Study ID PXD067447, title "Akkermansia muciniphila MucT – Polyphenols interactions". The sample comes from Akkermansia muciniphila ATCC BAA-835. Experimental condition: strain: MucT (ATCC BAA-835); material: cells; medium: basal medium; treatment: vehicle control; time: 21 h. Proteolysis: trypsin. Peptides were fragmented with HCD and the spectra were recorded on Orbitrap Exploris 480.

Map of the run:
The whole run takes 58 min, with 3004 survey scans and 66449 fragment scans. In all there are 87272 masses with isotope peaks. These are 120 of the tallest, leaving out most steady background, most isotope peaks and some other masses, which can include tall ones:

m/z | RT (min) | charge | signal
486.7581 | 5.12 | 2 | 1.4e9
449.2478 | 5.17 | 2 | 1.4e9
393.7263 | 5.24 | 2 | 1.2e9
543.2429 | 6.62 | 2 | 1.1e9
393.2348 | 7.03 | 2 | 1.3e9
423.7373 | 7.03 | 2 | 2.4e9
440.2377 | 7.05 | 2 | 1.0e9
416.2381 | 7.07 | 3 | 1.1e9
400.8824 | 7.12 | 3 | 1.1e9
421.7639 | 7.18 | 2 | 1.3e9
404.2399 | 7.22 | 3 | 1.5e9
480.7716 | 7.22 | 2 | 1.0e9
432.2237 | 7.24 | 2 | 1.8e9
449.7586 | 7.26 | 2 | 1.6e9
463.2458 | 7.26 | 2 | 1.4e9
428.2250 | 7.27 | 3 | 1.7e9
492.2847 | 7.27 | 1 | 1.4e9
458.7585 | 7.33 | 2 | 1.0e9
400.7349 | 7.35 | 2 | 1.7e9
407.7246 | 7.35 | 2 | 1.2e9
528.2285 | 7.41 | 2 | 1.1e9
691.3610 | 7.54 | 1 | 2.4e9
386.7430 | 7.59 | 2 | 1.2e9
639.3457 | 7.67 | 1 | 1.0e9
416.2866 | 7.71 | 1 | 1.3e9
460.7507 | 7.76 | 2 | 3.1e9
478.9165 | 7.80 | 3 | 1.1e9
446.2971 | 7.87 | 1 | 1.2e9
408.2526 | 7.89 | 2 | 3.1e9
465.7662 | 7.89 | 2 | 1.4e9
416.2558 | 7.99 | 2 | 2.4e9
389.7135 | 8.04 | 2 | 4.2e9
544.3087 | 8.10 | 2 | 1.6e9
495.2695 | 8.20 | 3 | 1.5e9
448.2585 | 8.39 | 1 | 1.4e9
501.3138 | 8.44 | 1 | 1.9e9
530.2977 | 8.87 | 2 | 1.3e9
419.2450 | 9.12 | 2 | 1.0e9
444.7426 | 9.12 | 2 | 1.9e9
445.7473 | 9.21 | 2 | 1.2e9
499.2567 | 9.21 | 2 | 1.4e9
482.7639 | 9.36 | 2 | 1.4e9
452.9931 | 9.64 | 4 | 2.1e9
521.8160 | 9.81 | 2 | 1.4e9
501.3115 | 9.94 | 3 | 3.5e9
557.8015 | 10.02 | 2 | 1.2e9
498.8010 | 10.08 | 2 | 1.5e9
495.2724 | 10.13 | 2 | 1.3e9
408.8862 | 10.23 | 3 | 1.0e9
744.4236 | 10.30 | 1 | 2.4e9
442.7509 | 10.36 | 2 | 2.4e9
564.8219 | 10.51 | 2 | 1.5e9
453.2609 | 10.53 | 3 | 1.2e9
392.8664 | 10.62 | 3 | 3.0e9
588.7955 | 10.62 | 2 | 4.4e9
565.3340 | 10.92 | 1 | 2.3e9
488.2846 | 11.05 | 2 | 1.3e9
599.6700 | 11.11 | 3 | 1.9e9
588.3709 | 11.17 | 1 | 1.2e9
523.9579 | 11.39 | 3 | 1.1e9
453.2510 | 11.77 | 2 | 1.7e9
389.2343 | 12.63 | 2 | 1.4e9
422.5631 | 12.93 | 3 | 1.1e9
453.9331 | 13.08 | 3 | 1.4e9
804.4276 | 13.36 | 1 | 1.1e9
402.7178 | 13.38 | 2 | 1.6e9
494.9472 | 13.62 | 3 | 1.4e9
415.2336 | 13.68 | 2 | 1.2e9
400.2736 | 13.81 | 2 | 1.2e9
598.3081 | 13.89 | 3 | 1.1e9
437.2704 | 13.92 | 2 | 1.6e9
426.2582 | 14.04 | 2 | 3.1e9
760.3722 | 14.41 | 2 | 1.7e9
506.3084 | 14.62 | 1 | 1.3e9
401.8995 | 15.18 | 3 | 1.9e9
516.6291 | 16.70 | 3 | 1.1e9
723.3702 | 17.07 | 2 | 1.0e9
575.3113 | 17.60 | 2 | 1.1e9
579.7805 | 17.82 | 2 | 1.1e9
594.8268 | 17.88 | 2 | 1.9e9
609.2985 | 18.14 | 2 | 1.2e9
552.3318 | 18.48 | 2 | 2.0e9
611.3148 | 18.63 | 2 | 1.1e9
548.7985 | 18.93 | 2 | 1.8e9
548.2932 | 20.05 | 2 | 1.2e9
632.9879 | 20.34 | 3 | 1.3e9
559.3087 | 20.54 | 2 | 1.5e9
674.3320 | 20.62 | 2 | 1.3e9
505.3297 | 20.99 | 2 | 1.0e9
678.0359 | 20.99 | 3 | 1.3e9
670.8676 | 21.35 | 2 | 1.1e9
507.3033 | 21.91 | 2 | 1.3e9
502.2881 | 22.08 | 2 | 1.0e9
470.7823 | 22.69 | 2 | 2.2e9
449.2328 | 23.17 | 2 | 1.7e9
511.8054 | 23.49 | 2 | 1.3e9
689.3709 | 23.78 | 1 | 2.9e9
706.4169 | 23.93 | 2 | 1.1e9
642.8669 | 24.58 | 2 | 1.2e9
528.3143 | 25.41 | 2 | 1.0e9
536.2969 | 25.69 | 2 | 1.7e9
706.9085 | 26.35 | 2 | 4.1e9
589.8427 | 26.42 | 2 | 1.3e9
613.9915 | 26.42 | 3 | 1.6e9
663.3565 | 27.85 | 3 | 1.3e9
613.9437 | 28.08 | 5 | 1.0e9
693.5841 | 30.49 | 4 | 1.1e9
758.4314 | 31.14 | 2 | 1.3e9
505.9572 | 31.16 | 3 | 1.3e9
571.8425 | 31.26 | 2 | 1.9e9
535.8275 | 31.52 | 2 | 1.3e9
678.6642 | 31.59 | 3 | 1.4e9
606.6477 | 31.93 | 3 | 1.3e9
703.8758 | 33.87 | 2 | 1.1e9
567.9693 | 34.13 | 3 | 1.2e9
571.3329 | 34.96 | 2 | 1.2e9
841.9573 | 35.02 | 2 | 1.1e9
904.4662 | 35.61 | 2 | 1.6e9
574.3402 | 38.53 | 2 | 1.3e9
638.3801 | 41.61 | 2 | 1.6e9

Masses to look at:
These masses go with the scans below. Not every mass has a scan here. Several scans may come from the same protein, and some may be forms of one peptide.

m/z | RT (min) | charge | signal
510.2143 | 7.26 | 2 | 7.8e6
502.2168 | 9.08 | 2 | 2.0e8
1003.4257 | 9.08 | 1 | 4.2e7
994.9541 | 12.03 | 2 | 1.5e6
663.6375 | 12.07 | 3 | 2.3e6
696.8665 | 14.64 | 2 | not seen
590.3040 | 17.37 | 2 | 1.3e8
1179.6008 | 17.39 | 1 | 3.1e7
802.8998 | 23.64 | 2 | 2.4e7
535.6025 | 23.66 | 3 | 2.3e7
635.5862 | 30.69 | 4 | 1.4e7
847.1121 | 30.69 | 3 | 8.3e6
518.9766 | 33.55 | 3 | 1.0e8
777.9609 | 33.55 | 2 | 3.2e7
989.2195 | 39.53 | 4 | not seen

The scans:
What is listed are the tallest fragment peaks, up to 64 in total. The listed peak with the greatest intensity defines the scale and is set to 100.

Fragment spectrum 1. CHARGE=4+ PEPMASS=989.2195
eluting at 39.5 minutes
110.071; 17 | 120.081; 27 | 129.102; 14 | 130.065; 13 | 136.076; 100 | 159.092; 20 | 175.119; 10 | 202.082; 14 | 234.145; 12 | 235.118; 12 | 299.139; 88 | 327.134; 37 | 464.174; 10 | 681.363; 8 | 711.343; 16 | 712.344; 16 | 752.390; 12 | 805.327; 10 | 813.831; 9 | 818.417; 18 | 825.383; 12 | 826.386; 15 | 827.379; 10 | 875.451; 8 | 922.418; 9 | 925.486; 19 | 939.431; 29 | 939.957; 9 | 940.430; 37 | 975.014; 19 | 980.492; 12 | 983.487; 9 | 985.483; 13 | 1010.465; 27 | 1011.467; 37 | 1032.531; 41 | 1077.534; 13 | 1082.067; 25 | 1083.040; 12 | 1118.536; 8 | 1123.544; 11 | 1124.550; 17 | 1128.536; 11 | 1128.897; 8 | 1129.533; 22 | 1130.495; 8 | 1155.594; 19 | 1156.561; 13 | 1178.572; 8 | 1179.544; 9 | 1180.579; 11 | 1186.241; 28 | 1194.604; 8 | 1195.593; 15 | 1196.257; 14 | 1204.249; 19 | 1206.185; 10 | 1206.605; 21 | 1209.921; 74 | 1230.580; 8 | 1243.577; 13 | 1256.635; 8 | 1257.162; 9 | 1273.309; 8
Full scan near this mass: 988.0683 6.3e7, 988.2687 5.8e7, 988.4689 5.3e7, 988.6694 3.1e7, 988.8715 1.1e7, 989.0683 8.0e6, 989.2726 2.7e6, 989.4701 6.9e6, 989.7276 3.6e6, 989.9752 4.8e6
Top hit: YYAGDNSERQEETTFVDVTLWNRQAEVAGNYLSK
ID confidence: 0.90
Source protein: Single-stranded DNA-binding protein (Amuc_1863, B2UN66)
Fragment matches: {"y2": 234.145, "y6": 681.363, "y7": 752.390, "y9": 980.492, "y14 2+": 818.417, "y16 2+": 925.486, "y17 2+": 975.014, "y18 2+": 1032.531, "y19 2+": 1082.067, "y20 2+": 1155.594, "y22 2+": 1256.635, "y29 3+": 1128.897, "y31 3+": 1186.241, "y32 3+": 1209.921, "b2": 327.134, "y1-H2O": 129.102, "b14-H2O 2+": 813.831, "a2": 299.139, "internal-NS": 202.082, "F immonium": 120.081, "Y immonium": 136.076, "W immonium": 159.092}

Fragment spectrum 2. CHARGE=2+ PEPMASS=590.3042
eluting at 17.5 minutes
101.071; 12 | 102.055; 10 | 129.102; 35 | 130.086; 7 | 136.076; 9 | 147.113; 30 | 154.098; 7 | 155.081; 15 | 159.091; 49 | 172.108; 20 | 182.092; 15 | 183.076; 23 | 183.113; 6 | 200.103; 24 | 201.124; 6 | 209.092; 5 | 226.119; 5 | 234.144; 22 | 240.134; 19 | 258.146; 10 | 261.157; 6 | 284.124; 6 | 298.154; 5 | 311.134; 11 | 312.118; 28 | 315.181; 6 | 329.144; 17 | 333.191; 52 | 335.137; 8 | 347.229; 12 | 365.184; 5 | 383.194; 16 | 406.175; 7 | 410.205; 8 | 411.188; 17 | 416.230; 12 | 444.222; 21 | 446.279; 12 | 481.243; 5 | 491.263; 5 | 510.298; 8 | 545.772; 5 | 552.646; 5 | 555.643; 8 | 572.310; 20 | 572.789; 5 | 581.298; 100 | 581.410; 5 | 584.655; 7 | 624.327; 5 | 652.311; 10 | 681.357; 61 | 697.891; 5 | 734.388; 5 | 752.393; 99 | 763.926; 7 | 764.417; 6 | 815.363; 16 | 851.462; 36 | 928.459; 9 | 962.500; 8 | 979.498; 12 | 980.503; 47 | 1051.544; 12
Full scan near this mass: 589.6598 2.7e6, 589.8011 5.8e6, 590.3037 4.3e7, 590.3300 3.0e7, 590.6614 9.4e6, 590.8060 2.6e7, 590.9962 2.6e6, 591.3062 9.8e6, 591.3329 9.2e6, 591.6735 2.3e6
Against scan 1, this peptide measures about 2774.26 Da lighter. Recurring here: scan 1's y2, y6, y7 and y9.
Top hit: QAEVAGNYLSK
ID confidence: 0.99
Source protein: Single-stranded DNA-binding protein (Amuc_1863, B2UN66)
Fragment matches: {"y1": 147.113, "y2": 234.144, "y3": 347.229, "y6": 681.357, "y7": 752.393, "y8": 851.462, "y9": 980.503, "y10": 1051.544, "b2": 200.103, "b3": 329.144, "y1-H2O": 129.102, "y1-NH3": 130.086, "y7-H2O": 734.388, "y9-H2O": 962.500, "b2-H2O": 182.092, "b2-NH3": 183.076, "b3-H2O": 311.134, "b3-NH3": 312.118, "b4-H2O": 410.205, "b4-NH3": 411.188, "b5-H2O": 481.243, "b7-H2O": 652.311, "b8-H2O": 815.363, "b9-H2O": 928.459, "a1": 101.071, "a2": 172.108, "precursor-H2O 2+": 581.298, "internal-LS-H2O": 183.113, "internal-LS": 201.124, "internal-GNY": 335.137, "internal-AGNY": 406.175, "E immonium": 102.055, "Y immonium": 136.076}

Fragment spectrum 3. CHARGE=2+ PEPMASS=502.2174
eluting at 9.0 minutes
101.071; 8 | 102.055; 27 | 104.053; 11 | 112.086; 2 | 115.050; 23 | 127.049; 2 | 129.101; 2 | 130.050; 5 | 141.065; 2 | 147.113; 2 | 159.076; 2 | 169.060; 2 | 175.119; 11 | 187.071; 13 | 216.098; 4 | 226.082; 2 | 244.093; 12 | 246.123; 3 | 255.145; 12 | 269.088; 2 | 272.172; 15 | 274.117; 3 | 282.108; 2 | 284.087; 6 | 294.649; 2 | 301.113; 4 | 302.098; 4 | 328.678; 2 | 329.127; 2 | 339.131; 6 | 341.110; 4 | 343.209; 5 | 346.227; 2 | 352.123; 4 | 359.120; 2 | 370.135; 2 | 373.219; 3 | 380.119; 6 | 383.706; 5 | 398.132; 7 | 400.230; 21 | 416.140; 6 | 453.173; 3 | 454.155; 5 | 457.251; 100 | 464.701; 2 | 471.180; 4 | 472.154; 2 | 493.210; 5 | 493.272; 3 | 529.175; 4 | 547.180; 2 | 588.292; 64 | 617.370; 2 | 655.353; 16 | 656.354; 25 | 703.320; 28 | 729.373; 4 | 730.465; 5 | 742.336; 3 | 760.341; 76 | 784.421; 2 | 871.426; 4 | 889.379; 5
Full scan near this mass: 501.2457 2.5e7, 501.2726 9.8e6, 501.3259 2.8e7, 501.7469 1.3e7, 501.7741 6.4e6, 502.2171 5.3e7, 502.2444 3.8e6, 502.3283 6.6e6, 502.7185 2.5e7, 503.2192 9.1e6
Top hit: GGEGDMGGAPR
ID confidence: 0.99
Source protein: Single-stranded DNA-binding protein (Amuc_1863, B2UN66)
Fragment matches: {"y1": 175.119, "y2": 272.172, "y3": 343.209, "y4": 400.230, "y5": 457.251, "y6": 588.292, "y6 2+": 294.649, "y7": 703.320, "y8": 760.341, "y9": 889.379, "b2": 115.050, "b3": 244.093, "b4": 301.113, "b5": 416.140, "b6": 547.180, "y2-NH3": 255.145, "y8-H2O": 742.336, "y10-H2O 2+": 464.701, "b3-H2O": 226.082, "b5-H2O": 398.132, "b6-H2O": 529.175, "a3": 216.098, "precursor-H2O 2+": 493.210, "internal-GE-CO": 159.076, "internal-GE-H2O": 169.060, "internal-GE": 187.071, "internal-EGD-H2O": 284.087, "internal-EGD": 302.098, "internal-GEGD": 359.120, "E immonium": 102.055, "M immonium": 104.053, "R-NH3 immonium": 112.086}

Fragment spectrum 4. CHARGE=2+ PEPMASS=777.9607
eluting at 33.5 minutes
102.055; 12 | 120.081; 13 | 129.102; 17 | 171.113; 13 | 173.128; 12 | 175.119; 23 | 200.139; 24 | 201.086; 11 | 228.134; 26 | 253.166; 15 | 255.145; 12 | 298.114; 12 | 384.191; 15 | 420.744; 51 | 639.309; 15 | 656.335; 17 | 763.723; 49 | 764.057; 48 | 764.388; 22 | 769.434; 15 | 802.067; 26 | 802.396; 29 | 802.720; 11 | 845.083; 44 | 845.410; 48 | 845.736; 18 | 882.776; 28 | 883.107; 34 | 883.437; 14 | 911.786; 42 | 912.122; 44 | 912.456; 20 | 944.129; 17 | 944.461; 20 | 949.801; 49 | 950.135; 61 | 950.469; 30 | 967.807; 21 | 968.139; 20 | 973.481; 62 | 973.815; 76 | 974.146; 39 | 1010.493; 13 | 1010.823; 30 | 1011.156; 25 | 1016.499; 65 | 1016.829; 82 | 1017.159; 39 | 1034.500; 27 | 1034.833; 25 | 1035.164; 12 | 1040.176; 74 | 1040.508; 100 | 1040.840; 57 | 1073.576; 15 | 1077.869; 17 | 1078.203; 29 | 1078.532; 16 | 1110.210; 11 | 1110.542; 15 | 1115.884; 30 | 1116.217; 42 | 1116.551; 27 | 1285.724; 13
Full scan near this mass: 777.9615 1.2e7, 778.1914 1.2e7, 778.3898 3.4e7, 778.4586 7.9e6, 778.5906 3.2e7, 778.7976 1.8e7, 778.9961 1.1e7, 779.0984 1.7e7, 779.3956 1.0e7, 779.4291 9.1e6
Top hit: LRVIGENIQLFPR
ID confidence: 0.90
Source protein: Single-stranded DNA-binding protein (Amuc_1863, B2UN66)
Fragment matches: {"y1": 175.119, "y9": 1073.576, "y11": 1285.724, "y2-NH3": 255.145, "b2-NH3": 253.166, "precursor-NH3 2+": 769.434, "E immonium": 102.055, "F immonium": 120.081}

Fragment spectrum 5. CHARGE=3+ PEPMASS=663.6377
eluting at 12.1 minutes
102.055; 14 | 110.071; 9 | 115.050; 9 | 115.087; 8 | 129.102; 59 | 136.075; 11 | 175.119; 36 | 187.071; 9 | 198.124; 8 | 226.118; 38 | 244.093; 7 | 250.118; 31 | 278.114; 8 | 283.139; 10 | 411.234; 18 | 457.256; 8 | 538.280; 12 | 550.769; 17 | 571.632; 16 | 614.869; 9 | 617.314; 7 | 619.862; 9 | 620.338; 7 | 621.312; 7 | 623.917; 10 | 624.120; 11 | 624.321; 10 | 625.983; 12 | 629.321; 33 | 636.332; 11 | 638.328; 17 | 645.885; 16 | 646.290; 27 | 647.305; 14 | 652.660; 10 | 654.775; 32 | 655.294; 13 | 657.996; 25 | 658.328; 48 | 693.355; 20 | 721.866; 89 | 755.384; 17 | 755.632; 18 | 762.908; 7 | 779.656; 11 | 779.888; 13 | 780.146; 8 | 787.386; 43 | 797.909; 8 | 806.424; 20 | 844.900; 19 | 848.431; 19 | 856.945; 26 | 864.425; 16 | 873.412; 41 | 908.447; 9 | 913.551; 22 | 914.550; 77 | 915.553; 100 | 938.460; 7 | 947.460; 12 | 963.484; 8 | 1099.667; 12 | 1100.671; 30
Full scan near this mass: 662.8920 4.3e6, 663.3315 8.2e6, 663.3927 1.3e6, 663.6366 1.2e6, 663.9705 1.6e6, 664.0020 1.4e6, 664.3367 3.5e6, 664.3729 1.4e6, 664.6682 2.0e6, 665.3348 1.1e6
Against scan 3, this peptide measures about 985.47 Da heavier. Shared peaks include scan 3's b2, b3 and y1. Moved by the same mass, divided by the ion's charge: scan 3's y6 2+ to 787.386 (y14 2+ here).
Top hit: GGEGDMGGAPRQQYQNAPR
ID confidence: 0.99
Source protein: Single-stranded DNA-binding protein (Amuc_1863, B2UN66)
Fragment matches: {"y1": 175.119, "y4": 457.256, "y10 2+": 629.321, "y12 2+": 693.355, "y13 2+": 721.866, "y14 2+": 787.386, "y15 2+": 844.900, "y16 2+": 873.412, "b2": 115.050, "b3": 244.093, "internal-GAP": 226.118, "internal-NAP": 283.139, "E immonium": 102.055, "Y immonium": 136.075}

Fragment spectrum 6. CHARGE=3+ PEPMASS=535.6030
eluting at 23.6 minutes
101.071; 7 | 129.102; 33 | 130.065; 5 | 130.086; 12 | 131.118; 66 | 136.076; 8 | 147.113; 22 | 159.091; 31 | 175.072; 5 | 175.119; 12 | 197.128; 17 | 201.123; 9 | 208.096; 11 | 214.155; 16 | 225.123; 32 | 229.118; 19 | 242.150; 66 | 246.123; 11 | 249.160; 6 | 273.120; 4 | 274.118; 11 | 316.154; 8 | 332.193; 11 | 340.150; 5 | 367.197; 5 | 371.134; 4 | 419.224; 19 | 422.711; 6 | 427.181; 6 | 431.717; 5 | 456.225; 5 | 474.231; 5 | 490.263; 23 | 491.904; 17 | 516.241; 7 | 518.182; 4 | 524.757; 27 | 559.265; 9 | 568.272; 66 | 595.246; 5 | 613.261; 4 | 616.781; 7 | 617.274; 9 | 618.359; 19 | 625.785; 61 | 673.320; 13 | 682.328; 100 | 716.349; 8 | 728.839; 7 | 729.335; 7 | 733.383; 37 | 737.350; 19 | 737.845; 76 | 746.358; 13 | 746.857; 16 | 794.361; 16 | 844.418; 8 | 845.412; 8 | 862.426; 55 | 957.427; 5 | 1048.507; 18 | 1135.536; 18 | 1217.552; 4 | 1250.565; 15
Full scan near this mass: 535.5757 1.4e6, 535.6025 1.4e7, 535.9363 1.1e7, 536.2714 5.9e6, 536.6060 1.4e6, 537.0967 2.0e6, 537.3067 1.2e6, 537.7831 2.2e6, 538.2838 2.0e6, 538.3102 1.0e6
Top hit: LQLDSWEDKASGQK
ID confidence: 0.99
Source protein: Single-stranded DNA-binding protein (Amuc_1863, B2UN66)
Fragment matches: {"y1": 147.113, "y3": 332.193, "y4": 419.224, "y5": 490.263, "y6": 618.359, "y7": 733.383, "y7 2+": 367.197, "y8": 862.426, "y8 2+": 431.717, "y9": 1048.507, "y9 2+": 524.757, "y10": 1135.536, "y10 2+": 568.272, "y11": 1250.565, "y11 2+": 625.785, "y12 2+": 682.328, "y13 2+": 746.358, "b2": 242.150, "y1-H2O": 129.102, "y1-NH3": 130.086, "y8-H2O": 844.418, "y8-H2O 2+": 422.711, "y9-NH3 2+": 516.241, "y10-H2O 2+": 559.265, "y11-H2O 2+": 616.781, "y11-NH3 2+": 617.274, "y12-H2O 2+": 673.320, "y13-H2O 2+": 737.350, "y13-NH3 2+": 737.845, "b2-NH3": 225.123, "a2": 214.155, "internal-LD-CO": 201.123, "internal-LD": 229.118, "internal-SW-CO": 246.123, "internal-SGQ": 273.120, "internal-SW": 274.118, "Q immonium": 101.071, "W immonium": 159.091, "y13 2+ isotope": 746.857}

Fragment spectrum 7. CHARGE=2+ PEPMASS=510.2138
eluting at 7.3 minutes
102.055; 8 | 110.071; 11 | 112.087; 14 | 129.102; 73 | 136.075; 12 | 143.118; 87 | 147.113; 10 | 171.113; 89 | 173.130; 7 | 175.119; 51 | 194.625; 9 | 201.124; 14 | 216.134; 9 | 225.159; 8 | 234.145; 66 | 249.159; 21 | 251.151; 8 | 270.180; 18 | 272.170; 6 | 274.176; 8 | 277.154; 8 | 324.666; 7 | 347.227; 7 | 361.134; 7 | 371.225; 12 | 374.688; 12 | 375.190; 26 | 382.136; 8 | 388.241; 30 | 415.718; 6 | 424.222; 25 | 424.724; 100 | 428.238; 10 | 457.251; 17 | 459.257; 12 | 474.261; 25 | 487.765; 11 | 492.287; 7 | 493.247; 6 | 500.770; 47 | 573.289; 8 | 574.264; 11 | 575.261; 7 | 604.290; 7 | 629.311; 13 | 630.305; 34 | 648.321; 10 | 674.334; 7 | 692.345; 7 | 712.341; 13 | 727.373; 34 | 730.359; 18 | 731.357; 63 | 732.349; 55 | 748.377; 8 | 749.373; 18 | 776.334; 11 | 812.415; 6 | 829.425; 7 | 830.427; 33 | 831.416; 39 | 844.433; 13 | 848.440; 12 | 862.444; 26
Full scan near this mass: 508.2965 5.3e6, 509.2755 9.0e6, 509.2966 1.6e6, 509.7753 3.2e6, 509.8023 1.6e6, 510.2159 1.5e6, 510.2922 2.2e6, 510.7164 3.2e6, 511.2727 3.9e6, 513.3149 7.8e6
Relative to scan 3, this peptide measures about 15.99 Da heavier. The peaks in common include scan 3's y1, y2 and y5. Moved by the same mass: scan 3's y6 to 604.290, y8 to 776.334.
Top hit: GGEGDM[+15.9949]GGAPR
ID confidence: 0.90
Source protein: Single-stranded DNA-binding protein (Amuc_1863, B2UN66)
Fragment matches: {"y1": 175.119, "y2": 272.170, "y5": 457.251, "y6": 604.290, "y8": 776.334, "y8-CH4SO": 712.341, "E immonium": 102.055, "R-NH3 immonium": 112.087}

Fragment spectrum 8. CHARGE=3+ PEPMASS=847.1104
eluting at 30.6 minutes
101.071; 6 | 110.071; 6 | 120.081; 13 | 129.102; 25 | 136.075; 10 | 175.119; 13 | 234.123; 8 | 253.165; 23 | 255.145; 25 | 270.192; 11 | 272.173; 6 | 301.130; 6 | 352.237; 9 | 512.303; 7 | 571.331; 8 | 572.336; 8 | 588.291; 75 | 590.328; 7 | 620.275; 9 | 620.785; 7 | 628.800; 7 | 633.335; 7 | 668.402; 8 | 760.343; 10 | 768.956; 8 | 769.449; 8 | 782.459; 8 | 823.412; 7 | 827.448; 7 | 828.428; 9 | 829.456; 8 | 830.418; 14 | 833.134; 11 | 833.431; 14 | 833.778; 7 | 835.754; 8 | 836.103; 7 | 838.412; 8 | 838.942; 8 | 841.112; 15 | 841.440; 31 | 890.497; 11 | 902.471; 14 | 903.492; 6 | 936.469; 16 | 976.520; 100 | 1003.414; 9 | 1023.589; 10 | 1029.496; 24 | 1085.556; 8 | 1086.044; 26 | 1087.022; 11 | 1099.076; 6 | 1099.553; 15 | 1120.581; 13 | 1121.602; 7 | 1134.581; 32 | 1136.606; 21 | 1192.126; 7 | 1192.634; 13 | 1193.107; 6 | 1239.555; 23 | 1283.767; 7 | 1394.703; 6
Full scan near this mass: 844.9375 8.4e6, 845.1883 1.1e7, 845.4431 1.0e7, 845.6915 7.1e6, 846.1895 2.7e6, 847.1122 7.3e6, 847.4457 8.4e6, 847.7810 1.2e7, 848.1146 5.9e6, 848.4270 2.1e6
Against scan 3, the neutral mass is about 1535.89 Da heavier. Recurring here: scan 3's y1, y2, y6 and y8.
Top hit: LRVIGENIQLFPRGGEGDMGGAPR
ID confidence: 0.99
Source protein: Single-stranded DNA-binding protein (Amuc_1863, B2UN66)
Fragment matches: {"y1": 175.119, "y2": 272.173, "y6": 588.291, "y8": 760.343, "y11": 1003.414, "y13 2+": 628.800, "y18 2+": 936.469, "y20 2+": 1029.496, "y21 2+": 1086.044, "b2": 270.192, "b6": 668.402, "b7": 782.459, "b9": 1023.589, "b9 2+": 512.303, "b11": 1283.767, "b13 2+": 768.956, "b16 2+": 890.497, "b18 2+": 976.520, "b21 2+": 1099.076, "b22 2+": 1134.581, "y2-NH3": 255.145, "y13-NH3": 1239.555, "y13-NH3 2+": 620.275, "b2-NH3": 253.165, "b3-NH3": 352.237, "precursor-H2O 3+": 841.112, "precursor-NH3 3+": 841.440, "Q immonium": 101.071, "F immonium": 120.081}

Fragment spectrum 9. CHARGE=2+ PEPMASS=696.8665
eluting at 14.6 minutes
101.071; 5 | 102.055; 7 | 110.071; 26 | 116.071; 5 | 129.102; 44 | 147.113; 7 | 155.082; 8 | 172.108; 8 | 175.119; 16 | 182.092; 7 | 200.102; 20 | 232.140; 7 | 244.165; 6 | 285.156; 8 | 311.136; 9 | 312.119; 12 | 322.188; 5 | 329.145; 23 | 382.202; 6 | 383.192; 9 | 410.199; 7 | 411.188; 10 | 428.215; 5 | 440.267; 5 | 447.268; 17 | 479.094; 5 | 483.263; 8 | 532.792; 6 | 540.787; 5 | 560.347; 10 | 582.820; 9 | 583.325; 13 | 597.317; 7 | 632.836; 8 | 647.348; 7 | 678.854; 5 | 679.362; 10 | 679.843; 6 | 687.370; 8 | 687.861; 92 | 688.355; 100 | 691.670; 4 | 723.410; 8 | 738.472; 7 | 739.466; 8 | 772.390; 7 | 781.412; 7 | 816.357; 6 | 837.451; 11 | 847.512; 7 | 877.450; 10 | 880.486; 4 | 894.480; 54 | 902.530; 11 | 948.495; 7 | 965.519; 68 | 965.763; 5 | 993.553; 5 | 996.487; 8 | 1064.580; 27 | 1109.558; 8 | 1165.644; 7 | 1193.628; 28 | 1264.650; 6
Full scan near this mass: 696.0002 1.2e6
Compared with scan 2, the neutral mass is about 213.12 Da heavier. Recurring here: that scan's b2 and b3. Shifted by that mass: scan 2's y2 to 447.268 (y4 here), y3 to 560.347 (y5 here), y6 to 894.480 (y8 here), y7 to 965.519 (y9 here), y8 to 1064.580 (y10 here).
Top hit: QAEVAGNYLSKGR
ID confidence: 0.99
Source protein: Single-stranded DNA-binding protein (Amuc_1863, B2UN66)
Fragment matches: {"y1": 175.119, "y2": 232.140, "y4": 447.268, "y5": 560.347, "y6": 723.410, "y7": 837.451, "y8": 894.480, "y9": 965.519, "y9 2+": 483.263, "y10": 1064.580, "y10 2+": 532.792, "y11": 1193.628, "y11 2+": 597.317, "y12": 1264.650, "y12 2+": 632.836, "b2": 200.102, "b3": 329.145, "b4": 428.215, "y8-NH3": 877.450, "y9-NH3": 948.495, "b2-H2O": 182.092, "b3-H2O": 311.136, "b3-NH3": 312.119, "b4-H2O": 410.199, "b4-NH3": 411.188, "b8-NH3": 816.357, "a1": 101.071, "a2": 172.108, "precursor-H2O 2+": 687.861, "precursor-NH3 2+": 688.355, "E immonium": 102.055}

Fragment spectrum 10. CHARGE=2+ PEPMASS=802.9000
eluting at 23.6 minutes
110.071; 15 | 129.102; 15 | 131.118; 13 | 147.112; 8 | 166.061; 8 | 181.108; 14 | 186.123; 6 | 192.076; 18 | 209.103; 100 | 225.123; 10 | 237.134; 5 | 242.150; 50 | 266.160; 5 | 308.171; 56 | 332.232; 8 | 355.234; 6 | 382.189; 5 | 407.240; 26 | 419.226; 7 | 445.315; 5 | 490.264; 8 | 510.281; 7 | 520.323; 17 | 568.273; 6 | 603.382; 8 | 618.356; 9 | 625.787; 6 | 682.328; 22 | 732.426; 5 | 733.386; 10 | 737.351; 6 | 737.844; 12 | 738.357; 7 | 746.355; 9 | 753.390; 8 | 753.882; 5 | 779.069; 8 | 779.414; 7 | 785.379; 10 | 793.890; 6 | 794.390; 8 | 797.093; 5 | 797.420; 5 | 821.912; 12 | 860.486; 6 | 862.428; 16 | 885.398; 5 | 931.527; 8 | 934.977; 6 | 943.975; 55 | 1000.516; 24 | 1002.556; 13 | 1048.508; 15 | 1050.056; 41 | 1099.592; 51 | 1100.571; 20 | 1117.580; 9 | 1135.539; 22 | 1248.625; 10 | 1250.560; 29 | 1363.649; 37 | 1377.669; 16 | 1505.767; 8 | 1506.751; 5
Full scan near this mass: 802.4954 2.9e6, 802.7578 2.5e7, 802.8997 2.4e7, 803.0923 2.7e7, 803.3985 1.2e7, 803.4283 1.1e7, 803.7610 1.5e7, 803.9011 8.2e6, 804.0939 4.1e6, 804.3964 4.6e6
Same neutral mass as scan 6, at another charge and at about the same time. Shared peaks include scan 6's y8, y9, y10, y10 2+, y11, y11 2+, y12 2+ and y13 2+.
Top hit: LQLDSWEDKASGQK
ID confidence: 0.99
Source protein: Single-stranded DNA-binding protein (Amuc_1863, B2UN66)
Fragment matches: {"y1": 147.112, "y4": 419.226, "y5": 490.264, "y6": 618.356, "y7": 733.386, "y8": 862.428, "y9": 1048.508, "y10": 1135.539, "y10 2+": 568.273, "y11": 1250.560, "y11 2+": 625.787, "y12": 1363.649, "y12 2+": 682.328, "y13 2+": 746.355, "b2": 242.150, "b3": 355.234, "y1-H2O": 129.102, "y13-H2O 2+": 737.351, "y13-NH3 2+": 737.844, "b2-NH3": 225.123, "precursor-H2O 2+": 793.890, "precursor-NH3 2+": 794.390}
Looks chimeric with: AHVVLPFHKEMDAAQESALGKK, charge 3, m/z 802.76; its peaks: b2 209.103, b3 308.171, y3 332.232, b4 407.240, y4 445.315, b5 520.323, y6 603.382, y7 732.426, y8 860.486, y9 931.527, y10 1002.556, y11 1117.580, y12 1248.625, y13 1377.669, y14 1505.767

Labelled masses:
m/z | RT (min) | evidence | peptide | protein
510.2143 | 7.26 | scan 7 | GGEGDM[+15.9949]GGAPR | Single-stranded DNA-binding protein (B2UN66)
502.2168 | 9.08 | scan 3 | GGEGDMGGAPR | Single-stranded DNA-binding protein (B2UN66)
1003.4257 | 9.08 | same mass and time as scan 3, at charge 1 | GGEGDMGGAPR | Single-stranded DNA-binding protein (B2UN66)
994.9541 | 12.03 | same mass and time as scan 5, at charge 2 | GGEGDMGGAPRQQYQNAPR | Single-stranded DNA-binding protein (B2UN66)
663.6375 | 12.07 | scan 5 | GGEGDMGGAPRQQYQNAPR | Single-stranded DNA-binding protein (B2UN66)
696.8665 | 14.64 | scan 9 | QAEVAGNYLSKGR | Single-stranded DNA-binding protein (B2UN66)
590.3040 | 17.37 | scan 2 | QAEVAGNYLSK | Single-stranded DNA-binding protein (B2UN66)
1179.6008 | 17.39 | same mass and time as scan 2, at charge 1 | QAEVAGNYLSK | Single-stranded DNA-binding protein (B2UN66)
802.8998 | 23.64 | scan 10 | LQLDSWEDKASGQK | Single-stranded DNA-binding protein (B2UN66)
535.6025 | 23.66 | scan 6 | LQLDSWEDKASGQK | Single-stranded DNA-binding protein (B2UN66)
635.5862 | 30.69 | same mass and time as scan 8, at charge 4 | LRVIGENIQLFPRGGEGDMGGAPR | Single-stranded DNA-binding protein (B2UN66)
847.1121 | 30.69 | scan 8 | LRVIGENIQLFPRGGEGDMGGAPR | Single-stranded DNA-binding protein (B2UN66)
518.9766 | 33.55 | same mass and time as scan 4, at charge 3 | LRVIGENIQLFPR | Single-stranded DNA-binding protein (B2UN66)
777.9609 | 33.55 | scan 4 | LRVIGENIQLFPR | Single-stranded DNA-binding protein (B2UN66)
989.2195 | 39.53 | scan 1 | YYAGDNSERQEETTFVDVTLWNRQAEVAGNYLSK | Single-stranded DNA-binding protein (B2UN66)

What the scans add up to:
- Scans 1, 2, 3, 4, 5, 6, 7, 8, 9 and 10: 8 peptides of Single-stranded DNA-binding protein (Amuc_1863, B2UN66). These scans cover residues 38-73, 81-94 and 98-129 of its 166 residues.